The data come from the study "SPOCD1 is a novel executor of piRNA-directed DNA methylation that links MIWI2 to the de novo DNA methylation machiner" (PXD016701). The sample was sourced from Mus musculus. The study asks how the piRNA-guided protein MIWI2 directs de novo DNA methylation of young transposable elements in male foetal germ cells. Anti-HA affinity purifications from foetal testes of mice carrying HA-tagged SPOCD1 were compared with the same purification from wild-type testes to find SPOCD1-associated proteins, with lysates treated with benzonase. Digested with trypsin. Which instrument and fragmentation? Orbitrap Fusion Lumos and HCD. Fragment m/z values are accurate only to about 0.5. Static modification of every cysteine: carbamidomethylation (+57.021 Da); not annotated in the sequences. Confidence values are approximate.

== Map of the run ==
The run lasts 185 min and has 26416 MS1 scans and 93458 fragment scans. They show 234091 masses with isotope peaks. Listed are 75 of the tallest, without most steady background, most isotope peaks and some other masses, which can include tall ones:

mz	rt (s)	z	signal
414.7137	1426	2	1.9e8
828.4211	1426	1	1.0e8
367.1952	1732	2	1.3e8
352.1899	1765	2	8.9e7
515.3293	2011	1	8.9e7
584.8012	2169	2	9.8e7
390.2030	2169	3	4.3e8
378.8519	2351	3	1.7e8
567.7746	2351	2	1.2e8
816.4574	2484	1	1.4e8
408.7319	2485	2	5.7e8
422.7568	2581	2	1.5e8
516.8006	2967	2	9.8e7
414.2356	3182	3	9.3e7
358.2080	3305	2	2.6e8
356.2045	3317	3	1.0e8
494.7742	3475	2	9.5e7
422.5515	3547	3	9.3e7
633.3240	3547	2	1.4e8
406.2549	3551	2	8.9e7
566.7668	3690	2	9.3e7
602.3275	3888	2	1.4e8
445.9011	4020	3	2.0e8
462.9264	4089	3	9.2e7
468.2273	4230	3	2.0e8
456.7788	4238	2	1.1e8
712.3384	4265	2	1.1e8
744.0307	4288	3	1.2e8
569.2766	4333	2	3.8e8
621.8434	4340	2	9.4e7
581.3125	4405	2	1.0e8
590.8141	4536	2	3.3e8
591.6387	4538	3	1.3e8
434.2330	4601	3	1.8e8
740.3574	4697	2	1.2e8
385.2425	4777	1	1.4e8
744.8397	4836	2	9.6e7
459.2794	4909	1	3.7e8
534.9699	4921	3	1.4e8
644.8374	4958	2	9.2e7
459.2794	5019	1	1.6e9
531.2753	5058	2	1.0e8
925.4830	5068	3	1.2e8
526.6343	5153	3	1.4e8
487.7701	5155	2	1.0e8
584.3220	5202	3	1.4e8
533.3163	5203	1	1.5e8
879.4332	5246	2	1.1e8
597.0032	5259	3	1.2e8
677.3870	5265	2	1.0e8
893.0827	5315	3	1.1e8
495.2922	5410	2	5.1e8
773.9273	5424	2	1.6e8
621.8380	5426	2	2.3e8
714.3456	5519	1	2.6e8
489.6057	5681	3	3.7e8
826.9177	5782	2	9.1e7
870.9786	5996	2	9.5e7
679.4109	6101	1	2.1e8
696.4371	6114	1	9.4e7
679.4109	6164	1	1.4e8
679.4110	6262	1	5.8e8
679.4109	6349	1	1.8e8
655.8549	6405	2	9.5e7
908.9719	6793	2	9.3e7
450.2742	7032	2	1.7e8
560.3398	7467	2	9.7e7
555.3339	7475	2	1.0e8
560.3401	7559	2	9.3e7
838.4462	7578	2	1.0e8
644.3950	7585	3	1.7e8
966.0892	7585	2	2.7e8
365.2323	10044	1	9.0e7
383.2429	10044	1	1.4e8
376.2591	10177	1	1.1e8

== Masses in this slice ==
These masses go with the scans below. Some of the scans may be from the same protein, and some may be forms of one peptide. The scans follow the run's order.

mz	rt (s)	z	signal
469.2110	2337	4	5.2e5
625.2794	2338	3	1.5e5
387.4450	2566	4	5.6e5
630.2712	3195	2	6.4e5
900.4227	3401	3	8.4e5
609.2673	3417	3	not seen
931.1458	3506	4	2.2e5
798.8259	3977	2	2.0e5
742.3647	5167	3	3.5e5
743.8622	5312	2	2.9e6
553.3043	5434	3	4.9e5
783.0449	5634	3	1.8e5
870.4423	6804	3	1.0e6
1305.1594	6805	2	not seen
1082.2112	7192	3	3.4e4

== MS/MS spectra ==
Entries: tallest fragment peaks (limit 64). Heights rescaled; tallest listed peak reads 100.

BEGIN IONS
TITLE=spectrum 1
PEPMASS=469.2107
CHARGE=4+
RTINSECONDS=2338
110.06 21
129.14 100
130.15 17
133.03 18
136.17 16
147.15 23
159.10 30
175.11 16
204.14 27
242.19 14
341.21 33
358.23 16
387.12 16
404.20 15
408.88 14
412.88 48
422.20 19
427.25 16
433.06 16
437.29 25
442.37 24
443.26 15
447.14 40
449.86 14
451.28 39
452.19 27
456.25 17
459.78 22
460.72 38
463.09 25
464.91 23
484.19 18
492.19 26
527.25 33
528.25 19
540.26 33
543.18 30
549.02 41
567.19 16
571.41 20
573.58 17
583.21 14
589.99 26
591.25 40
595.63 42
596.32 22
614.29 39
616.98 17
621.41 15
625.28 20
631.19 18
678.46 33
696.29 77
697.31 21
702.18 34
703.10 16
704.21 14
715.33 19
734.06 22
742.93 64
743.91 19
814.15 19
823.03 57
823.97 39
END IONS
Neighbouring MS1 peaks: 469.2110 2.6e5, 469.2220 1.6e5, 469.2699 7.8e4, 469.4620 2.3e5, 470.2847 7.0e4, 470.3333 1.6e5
Fragment matches:
mz,ion
147.15,y1 +K
204.14,y2 +G
341.21,y3 +H
527.25,y4 +W
614.29,y5 +S
715.33,y6 +T
358.23,y6²⁺
492.19,y9²⁺ +PGN
678.46,y12²⁺ +DRT
742.93,y13²⁺ +E
823.03,y14²⁺ +C
549.02,y14³⁺
596.32,y5-H2O
571.41,b11-H2O²⁺
129.14,b2 or y1-H2O
464.91,p-H2O⁴⁺
110.06,immonium H
159.10,immonium W
Assignment: AGTCEDRTPGNTSWHGK
Certainty: near certain

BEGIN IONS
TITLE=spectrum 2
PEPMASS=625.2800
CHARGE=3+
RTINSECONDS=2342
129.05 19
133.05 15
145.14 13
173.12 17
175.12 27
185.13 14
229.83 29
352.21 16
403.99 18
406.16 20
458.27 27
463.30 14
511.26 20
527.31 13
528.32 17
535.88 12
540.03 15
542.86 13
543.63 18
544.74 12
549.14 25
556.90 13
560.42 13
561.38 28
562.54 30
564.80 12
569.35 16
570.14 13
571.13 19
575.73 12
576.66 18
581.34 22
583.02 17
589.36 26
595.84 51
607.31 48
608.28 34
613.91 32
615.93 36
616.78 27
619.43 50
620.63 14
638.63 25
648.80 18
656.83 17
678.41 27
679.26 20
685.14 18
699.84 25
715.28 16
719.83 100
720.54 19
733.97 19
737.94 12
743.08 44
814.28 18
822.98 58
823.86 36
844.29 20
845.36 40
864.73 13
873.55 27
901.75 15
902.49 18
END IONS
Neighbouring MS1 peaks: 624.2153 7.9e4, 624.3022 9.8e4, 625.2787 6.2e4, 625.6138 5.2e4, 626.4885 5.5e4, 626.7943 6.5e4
Same neutral mass as scan 1, at another charge and at about the same time. Recurring here: scan 1's y4, y6, y12²⁺, y13²⁺ and y14²⁺.
Fragment matches:
mz,ion
527.31,y4
715.28,y6 +TS
542.86,y10²⁺
678.41,y12²⁺ +DR
743.08,y13²⁺ +E
822.98,y14²⁺ +C
873.55,y15²⁺ +T
129.05,b2 +AG
619.43,p-H2O³⁺
Assignment: AGTCEDRTPGNTSWHGK
Certainty: near certain

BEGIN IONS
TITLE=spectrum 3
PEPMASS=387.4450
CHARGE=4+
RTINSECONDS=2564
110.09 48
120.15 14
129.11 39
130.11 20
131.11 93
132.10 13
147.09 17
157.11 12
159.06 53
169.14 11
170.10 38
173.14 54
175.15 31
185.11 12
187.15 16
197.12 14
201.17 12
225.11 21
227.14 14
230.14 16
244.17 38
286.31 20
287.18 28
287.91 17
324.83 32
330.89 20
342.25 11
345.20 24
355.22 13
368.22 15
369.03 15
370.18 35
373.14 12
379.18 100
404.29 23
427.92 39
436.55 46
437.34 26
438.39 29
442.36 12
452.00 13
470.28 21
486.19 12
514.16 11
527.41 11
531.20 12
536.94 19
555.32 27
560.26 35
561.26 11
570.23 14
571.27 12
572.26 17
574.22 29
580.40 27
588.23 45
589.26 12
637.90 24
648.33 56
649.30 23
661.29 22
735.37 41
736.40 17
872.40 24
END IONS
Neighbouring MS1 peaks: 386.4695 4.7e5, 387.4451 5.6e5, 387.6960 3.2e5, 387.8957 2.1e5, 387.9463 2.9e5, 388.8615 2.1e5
Fragment matches:
mz,ion
175.15,y1 +R
404.29,y3 +TK
648.33,y5 +PF
735.37,y6 +S
368.22,y6²⁺
872.40,y7 +H
436.55,y7²⁺
486.19,y8²⁺ +V
536.94,y9²⁺ +T
580.40,y10²⁺ +S
637.90,y11²⁺ +D
159.06,b2 +SA
572.26,b11²⁺
157.11,y1-H2O
370.18,b4-H2O
131.11,a2
324.83,y8³⁺ or y5²⁺
110.09,immonium H
120.15,immonium F
649.30,y5 iso1
736.40,y6 iso1
Assignment: SANDSTVHSPFTKR
Certainty: near certain

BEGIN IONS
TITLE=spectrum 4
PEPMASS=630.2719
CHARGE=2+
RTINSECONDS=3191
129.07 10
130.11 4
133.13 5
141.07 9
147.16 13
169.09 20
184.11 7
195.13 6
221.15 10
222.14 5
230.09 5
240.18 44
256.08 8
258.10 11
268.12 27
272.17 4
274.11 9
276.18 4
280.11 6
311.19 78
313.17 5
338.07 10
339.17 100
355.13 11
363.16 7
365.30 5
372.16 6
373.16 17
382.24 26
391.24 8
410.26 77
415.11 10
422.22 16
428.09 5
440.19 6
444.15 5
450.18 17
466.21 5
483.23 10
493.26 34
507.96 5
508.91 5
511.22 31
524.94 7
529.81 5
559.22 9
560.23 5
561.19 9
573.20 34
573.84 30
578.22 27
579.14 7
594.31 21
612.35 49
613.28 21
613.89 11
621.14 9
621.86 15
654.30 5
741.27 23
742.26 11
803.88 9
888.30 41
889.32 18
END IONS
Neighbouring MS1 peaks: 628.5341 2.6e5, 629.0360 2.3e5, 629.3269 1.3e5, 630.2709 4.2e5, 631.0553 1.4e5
Fragment matches:
mz,ion
147.16,y1 +K
276.18,y2 +E
363.16,y3 +S
450.18,y4 +S
578.22,y5 +Q
741.27,y6 +Y
888.30,y7 +F
573.20,y9²⁺ +PC
372.16,b3 +NPC
129.07,y1-H2O
258.10,y2-H2O
561.19,y5-NH3
195.13,b2-NH3
355.13,b3-NH3
184.11,a2
654.30,a5
621.14,p-H2O²⁺
579.14,y5 iso1
742.26,y6 iso1
889.32,y7 iso1
Assignment: NPCFYQSSEK
Certainty: near certain

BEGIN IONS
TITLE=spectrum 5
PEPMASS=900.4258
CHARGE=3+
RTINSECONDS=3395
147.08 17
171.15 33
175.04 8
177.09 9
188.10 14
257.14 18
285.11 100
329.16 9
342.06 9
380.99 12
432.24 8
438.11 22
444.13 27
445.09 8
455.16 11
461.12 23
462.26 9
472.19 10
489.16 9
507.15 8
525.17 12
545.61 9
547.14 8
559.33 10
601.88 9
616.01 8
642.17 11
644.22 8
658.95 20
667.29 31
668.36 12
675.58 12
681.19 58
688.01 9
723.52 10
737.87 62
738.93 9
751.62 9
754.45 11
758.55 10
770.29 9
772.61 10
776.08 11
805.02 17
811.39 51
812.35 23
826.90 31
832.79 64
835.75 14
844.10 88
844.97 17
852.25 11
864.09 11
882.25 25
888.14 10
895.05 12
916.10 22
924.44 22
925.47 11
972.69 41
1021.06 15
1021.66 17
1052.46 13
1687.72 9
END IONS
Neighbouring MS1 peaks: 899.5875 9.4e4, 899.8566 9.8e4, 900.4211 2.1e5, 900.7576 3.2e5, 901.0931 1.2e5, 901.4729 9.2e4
Fragment matches:
mz,ion
175.04,y1 +R
329.16,y3 +GP
667.29,y7
754.45,y8 +S
811.39,y9 +G
924.44,y10 +I
1052.46,y12 +GA
688.01,y15²⁺ +GHQ
723.52,y16²⁺ +A
844.10,y19²⁺ +P[+15.9949]GA
916.10,y21²⁺ +GS
972.69,y22²⁺ +P[+15.9949]
1021.06,y23²⁺ +P
681.19,y23³⁺
737.87,y25³⁺ +P[+15.9949]G
832.79,y28³⁺ +P[+15.9949]GN
489.16,b5
472.19,b5-NH3
642.17,b7-NH3
852.25,b9-NH3
177.09,a2
461.12,a5
751.62,b17-H2O²⁺ or b17-NH3²⁺
668.36,y7 iso1
812.35,y9 iso1
925.47,y10 iso1
Assignment: GFP[+15.9949]GNP[+15.9949]GPP[+15.9949]GSP[+15.9949]GAAGHQGAIGSP[+15.9949]GPAGPR
Certainty: likely
Runners-up: GFP[+15.9949]GNP[+15.9949]GPP[+15.9949]GSP[+15.9949]GAAGHQGAIGSPGP[+15.9949]AGPR, long shot

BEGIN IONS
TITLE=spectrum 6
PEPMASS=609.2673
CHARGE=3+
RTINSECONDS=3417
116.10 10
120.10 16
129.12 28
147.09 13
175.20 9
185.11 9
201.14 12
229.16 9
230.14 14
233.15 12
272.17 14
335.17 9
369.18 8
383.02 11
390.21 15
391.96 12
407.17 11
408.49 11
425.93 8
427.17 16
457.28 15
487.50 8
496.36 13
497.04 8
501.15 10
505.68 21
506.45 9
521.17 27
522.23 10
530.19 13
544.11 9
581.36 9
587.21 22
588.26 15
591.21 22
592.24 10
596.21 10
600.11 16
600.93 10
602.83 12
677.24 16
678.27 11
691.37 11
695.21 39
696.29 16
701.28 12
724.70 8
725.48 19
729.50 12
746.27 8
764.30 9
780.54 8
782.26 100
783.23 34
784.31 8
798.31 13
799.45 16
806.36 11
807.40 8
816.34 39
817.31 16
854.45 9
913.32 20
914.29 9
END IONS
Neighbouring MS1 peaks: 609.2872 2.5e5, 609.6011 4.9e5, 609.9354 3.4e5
Fragment matches:
mz,ion
175.20,y1 +R
335.17,y2 +C
521.17,y4 +GE
695.21,y6 +SS
782.26,y7 +S
505.68,y9²⁺ +PM
230.14,b2 +TK
390.21,b3 +C
701.28,b6 +PTI
816.34,b7 +D
746.27,b14²⁺
591.21,y5-NH3
677.24,y6-H2O
764.30,y7-H2O
798.31,b7-H2O
457.28,y8²⁺ or b8²⁺
913.32,y8 or b8
522.23,y4 iso1
592.24,y5-NH3 iso1
696.29,y6 iso1
783.23,y7 iso1
817.31,b7 iso1
Assignment: TKCPTIDPMSSSGECR
Certainty: near certain

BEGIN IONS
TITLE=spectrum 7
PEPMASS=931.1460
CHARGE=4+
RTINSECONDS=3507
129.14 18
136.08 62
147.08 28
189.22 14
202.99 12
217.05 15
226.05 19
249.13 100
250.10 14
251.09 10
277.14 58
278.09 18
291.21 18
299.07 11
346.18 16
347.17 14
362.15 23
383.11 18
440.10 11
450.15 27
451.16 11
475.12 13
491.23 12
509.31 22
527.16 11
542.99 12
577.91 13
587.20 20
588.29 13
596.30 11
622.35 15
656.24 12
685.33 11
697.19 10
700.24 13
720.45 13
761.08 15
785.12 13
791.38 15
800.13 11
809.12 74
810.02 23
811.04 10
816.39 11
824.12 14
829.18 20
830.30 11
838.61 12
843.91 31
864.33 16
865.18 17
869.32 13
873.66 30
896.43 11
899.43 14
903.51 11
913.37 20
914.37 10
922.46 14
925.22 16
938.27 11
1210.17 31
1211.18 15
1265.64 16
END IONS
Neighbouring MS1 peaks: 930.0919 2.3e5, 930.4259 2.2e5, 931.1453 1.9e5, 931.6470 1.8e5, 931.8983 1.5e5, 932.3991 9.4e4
Fragment matches:
mz,ion
147.08,y1 +K
450.15,y4 +SSE
587.20,y5 +H
700.24,y6 +L
596.30,y11²⁺
809.12,y15²⁺
873.66,y16²⁺ +E
1210.17,y22²⁺
277.14,b2 +IY
440.10,b3 +Y
527.16,b4 +S
656.24,b5 +E
913.37,y8-NH3
249.13,a2
136.08,immonium Y
914.37,y8-NH3 iso1
Assignment: IYYSEETSSDQGNEDEEEPKEASSSTELHSSEK
Certainty: near certain

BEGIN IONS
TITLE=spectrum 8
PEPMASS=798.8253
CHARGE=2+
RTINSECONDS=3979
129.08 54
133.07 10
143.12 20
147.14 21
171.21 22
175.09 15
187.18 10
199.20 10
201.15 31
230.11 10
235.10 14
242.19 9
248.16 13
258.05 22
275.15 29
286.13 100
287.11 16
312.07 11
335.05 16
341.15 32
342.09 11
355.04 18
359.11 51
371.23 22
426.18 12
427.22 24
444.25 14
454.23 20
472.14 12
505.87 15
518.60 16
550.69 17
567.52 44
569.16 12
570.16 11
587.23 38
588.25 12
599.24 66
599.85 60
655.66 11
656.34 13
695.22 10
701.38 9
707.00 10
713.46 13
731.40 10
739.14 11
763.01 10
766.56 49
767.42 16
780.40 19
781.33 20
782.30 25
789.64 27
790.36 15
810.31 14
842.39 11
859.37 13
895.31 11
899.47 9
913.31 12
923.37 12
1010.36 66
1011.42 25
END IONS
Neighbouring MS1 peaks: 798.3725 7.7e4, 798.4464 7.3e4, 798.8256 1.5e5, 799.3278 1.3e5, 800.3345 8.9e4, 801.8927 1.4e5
Compared with scan 6, this peptide measures about 229.14 Da lighter. Recurring here: that scan's y1, y2, y6, y7 and y9²⁺. Shifted by that mass: scan 6's b6 to 472.14 (b4 here), b7 to 587.23 (b5 here).
Fragment matches:
mz,ion
175.09,y1 +R
335.05,y2 +C
695.22,y6
782.30,y7 +S
913.31,y8 +M
1010.36,y9 +P
505.87,y9²⁺
258.05,b2 +CP
359.11,b3 +T
472.14,b4 +I
587.23,b5 +D
895.31,y8-H2O
341.15,b3-H2O
454.23,b4-H2O
569.16,b5-H2O
133.07,a1
230.11,a2
444.25,a4
656.34,a6
588.25,b5 iso1
1011.42,y9 iso1
Assignment: CPTIDPMSSSGECR
Certainty: near certain

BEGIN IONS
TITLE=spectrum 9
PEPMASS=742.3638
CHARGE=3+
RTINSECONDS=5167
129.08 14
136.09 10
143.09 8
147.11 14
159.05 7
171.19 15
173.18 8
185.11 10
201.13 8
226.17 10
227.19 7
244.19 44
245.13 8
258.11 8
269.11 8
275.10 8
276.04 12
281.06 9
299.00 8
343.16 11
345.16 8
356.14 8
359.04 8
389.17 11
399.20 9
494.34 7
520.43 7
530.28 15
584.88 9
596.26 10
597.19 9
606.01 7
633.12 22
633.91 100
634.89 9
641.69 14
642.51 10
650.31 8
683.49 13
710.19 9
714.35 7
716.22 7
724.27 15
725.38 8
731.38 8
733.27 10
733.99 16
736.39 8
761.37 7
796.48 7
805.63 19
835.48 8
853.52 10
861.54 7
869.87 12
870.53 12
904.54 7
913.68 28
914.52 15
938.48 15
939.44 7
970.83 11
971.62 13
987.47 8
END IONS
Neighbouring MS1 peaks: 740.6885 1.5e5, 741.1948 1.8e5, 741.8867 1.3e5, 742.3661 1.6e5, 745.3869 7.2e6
Fragment matches:
mz,ion
147.11,y1 +K
244.19,y2 +P
343.16,y3 +V
938.48,y8
520.43,y9²⁺ +T
494.34,y12³⁺ +DYY
805.63,y13²⁺ +E
869.87,y14²⁺ +E
913.68,y15²⁺ +S
970.83,y16²⁺ +D
171.19,b2 +LG
399.20,b4 +LD
129.08,y1-H2O
226.17,y2-H2O
796.48,y13-H2O²⁺
904.54,y15-H2O²⁺
143.09,a2
683.49,y11²⁺ or b12-H2O²⁺
136.09,immonium Y
939.44,y8 iso1
Assignment: LGLDSEEDYYTPQRVDVPK isolated at M+1
Certainty: near certain

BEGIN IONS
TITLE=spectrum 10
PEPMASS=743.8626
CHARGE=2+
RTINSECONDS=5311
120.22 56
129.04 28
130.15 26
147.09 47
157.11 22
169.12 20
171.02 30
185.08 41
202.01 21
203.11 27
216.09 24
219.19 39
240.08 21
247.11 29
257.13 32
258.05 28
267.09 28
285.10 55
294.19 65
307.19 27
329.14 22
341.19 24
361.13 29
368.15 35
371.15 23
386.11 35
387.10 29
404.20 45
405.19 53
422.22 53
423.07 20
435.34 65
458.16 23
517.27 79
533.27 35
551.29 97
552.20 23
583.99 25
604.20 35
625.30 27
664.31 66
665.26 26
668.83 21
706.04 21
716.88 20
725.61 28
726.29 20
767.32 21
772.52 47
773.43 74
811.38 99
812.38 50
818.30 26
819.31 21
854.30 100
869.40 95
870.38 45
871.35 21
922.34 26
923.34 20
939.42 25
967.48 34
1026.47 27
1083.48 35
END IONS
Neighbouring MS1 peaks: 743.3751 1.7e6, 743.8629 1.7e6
Fragment matches:
mz,ion
147.09,y1 +K
294.19,y2 +F
422.22,y3 +Q
551.29,y4 +E
664.31,y5 +L
811.38,y6 +F
939.42,y7 +Q
1026.47,y8 +S
1083.48,y9 +G
202.01,b3 +GGS
404.20,b5 +TT
129.04,y1-H2O
285.10,b4-H2O
386.11,b5-H2O
120.22,immonium F
423.07,y3 iso1
552.20,y4 iso1
665.26,y5 iso1
812.38,y6 iso1
Assignment: GGSTTGSQFLEQFK
Certainty: near certain

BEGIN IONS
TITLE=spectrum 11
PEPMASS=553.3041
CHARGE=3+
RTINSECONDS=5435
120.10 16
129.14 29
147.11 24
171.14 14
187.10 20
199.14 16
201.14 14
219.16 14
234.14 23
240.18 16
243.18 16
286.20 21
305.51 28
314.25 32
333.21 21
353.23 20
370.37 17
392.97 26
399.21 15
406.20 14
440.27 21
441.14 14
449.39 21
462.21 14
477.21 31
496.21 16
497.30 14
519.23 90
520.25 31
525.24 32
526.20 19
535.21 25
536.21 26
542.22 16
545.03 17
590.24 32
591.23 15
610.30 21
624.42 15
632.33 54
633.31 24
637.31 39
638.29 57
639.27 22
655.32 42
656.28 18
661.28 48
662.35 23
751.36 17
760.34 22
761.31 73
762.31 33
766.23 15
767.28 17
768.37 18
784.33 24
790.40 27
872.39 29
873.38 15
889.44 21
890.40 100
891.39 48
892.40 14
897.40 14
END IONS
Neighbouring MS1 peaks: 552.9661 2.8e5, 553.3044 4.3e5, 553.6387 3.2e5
Fragment matches:
mz,ion
147.11,y1 +K
234.14,y2 +S
333.21,y3 +V
462.21,y4 +E
519.23,y5 +G
632.33,y6 +L
761.31,y7 +E
890.40,y8 +E
542.22,b5
655.32,b6 +L
768.37,b7 +I
897.40,b8 +E
449.39,b8²⁺
525.24,b5-NH3
637.31,b6-H2O
638.29,b6-NH3
129.14,b2²⁺ or y1-H2O
520.25,y5 iso1
633.31,y6 iso1
639.27,b6-NH3 iso1
656.28,b6 iso1
762.31,y7 iso1
891.39,y8 iso1
Assignment: QKDGILIEELGEVSK
Certainty: near certain

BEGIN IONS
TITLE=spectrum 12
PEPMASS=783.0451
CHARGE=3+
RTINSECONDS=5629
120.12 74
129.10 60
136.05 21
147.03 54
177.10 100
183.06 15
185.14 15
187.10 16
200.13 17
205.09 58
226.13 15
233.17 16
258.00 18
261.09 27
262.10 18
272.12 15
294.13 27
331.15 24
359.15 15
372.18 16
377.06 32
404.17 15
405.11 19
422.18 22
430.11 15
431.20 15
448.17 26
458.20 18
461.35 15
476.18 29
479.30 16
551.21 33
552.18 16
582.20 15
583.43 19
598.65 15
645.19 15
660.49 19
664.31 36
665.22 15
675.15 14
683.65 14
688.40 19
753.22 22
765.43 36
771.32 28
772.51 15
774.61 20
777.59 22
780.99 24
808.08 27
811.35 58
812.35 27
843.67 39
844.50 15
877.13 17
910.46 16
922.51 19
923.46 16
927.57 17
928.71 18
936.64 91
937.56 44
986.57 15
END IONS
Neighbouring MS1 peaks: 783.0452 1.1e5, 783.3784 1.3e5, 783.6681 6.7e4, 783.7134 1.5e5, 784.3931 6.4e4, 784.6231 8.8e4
Compared with scan 10, the neutral mass is about 860.40 Da heavier. The peaks in common include scan 10's y1, y2, y3, y4, y5 and y6.
Fragment matches:
mz,ion
147.03,y1 +K
294.13,y2 +F
422.18,y3 +Q
551.21,y4 +E
664.31,y5 +L
811.35,y6 +F
808.08,y15²⁺
843.67,y16²⁺ +A
936.64,y18²⁺ +GE
205.09,b2 +GF
377.06,b4 +GD
476.18,b5 +V
582.20,b13²⁺
129.10,y1-H2O
404.17,y3-H2O
405.11,y3-NH3
479.30,b11-H2O²⁺
177.10,a2
448.17,a5
120.12,immonium F
552.18,y4 iso1
665.22,y5 iso1
812.35,y6 iso1
Assignment: GFGDVGEAKGGSTTGSQFLEQFK
Certainty: near certain

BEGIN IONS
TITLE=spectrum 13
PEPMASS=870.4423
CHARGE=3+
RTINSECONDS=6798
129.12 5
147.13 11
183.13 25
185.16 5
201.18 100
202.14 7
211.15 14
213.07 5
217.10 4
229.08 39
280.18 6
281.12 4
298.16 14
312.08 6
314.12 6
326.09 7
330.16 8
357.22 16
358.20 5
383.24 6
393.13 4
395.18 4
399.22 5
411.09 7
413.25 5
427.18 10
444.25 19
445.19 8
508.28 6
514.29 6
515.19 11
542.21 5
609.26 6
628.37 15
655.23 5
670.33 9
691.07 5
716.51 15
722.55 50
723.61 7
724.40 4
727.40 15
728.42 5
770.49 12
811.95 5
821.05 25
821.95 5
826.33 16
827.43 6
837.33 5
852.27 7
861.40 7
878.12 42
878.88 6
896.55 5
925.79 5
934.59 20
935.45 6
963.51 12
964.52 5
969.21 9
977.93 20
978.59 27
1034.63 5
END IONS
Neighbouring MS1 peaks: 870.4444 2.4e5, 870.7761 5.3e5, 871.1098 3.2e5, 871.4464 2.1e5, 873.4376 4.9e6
Fragment matches:
mz,ion
147.13,y1 +K
357.22,y3 +PL
444.25,y4 +S
515.19,y5 +A
628.37,y6 +L
727.40,y7 +V
963.51,y9 +HV
770.49,y14²⁺
821.05,y15²⁺ +T
878.12,y16²⁺ +N
934.59,y17²⁺ +L
977.93,y18²⁺ +S
722.55,y20³⁺ +PL
229.08,b2 +DI
330.16,b3 +T
542.21,b5 +DP
655.23,b6 +L
129.12,y1-H2O
211.15,b2-H2O
312.08,b3-H2O
201.18,a2
358.20,y3 iso1
728.42,y7 iso1
964.52,y9 iso1
Assignment: DITDPLSLNTCTDEAHVVLASPLK
Certainty: near certain

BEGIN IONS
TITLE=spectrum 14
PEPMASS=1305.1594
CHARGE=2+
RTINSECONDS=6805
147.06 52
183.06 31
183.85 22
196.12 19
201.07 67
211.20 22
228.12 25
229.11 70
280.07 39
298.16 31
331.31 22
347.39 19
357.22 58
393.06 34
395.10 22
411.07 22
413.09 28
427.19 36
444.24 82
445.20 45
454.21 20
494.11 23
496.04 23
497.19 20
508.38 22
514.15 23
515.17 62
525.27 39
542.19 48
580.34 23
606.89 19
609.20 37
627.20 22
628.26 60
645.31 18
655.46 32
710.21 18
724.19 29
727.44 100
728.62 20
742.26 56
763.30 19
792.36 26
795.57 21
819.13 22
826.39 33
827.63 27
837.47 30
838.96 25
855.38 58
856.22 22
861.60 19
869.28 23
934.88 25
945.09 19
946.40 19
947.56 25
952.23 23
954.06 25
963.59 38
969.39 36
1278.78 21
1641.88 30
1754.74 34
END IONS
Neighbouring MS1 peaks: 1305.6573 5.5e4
The same neutral mass as scan 13, in a different charge state and at about the same time. The peaks in common include that scan's b6, y1, y3, y4, y5, y6, y7 and y9.
Fragment matches:
mz,ion
147.06,y1 +K
357.22,y3 +PL
444.24,y4 +S
515.17,y5 +A
628.26,y6 +L
727.44,y7 +V
826.39,y8 +V
963.59,y9 +H
1278.78,y12 +DEA
1754.74,y16
229.11,b2 +DI
542.19,b5 +TDP
655.46,b6 +L
742.26,b7 +S
855.38,b8 +L
969.39,b9 +N
211.20,b2-H2O
724.19,b7-H2O
837.47,b8-H2O
201.07,a2
514.15,a5
627.20,a6
427.19,b4-H2O or y4-NH3
728.62,y7 iso1
856.22,b8 iso1
Assignment: DITDPLSLNTCTDEAHVVLASPLK
Certainty: near certain

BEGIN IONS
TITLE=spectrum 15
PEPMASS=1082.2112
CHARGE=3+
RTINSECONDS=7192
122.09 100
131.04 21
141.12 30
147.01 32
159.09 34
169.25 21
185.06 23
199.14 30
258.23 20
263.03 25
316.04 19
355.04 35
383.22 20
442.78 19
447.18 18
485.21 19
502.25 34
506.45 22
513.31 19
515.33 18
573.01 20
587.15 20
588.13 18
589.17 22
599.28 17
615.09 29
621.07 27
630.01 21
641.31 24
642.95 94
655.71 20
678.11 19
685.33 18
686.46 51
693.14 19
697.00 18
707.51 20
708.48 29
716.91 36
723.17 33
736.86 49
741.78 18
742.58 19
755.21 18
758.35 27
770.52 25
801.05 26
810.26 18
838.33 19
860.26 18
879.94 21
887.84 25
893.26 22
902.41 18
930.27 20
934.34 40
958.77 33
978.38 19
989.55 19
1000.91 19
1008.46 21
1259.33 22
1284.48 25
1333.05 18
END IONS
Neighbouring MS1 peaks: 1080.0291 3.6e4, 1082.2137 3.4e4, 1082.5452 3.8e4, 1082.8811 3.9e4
Fragment matches:
mz,ion
515.33,y4
258.23,y4²⁺
758.35,y6 +KD
1284.48,y12
642.95,y12²⁺
736.86,y14²⁺ +ST
958.77,y18²⁺
199.14,a2
930.27,b17²⁺ or y8
159.09,immonium W
Assignment: ILPAWM[+15.9949]LAESLSDQSLSTPAEGGDKDVIQR isolated at M+1
Certainty: toss-up

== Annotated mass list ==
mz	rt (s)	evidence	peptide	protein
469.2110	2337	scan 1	AGTCEDRTPGNTSWHGK	Aplf
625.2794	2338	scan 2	AGTCEDRTPGNTSWHGK	Aplf
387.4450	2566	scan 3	SANDSTVHSPFTKR	Ubap2l
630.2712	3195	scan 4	NPCFYQSSEK	Aplf
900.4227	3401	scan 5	GFP[+15.9949]GNP[+15.9949]GPP[+15.9949]GSP[+15.9949]GAAGHQGAIGSP[+15.9949]GPAGPR (uncertain)	Col3a1, if the peptide is right
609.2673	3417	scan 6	TKCPTIDPMSSSGECR	Aplf
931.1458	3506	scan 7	IYYSEETSSDQGNEDEEEPKEASSSTELHSSEK	Plcg1
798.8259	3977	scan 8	CPTIDPMSSSGECR	Aplf
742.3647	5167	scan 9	LGLDSEEDYYTPQRVDVPK isolated at M+1	Nek9
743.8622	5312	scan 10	GGSTTGSQFLEQFK	Ubap2l
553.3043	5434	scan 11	QKDGILIEELGEVSK	Aplf
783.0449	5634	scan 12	GFGDVGEAKGGSTTGSQFLEQFK	Ubap2l
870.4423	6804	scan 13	DITDPLSLNTCTDEAHVVLASPLK	Mepce
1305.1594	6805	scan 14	DITDPLSLNTCTDEAHVVLASPLK	Mepce
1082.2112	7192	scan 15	ILPAWM[+15.9949]LAESLSDQSLSTPAEGGDKDVIQR isolated at M+1 (only a guess)	Aplf, if the peptide is right

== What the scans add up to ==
- Scans 1, 2, 4, 6, 8 and 11: 5 peptides of Aprataxin and PNK-like factor (Aplf, Q9D842). These scans cover residues 60-69, 155-170, 218-234 and 293-307 of its 499 residues. Scan 15 may belong here too.
- Scans 3, 10 and 12: 3 peptides of Ubiquitin-associated protein 2-like (Ubap2l, Q80X50). These scans cover residues 365-387 and 428-441 of its 1107 residues.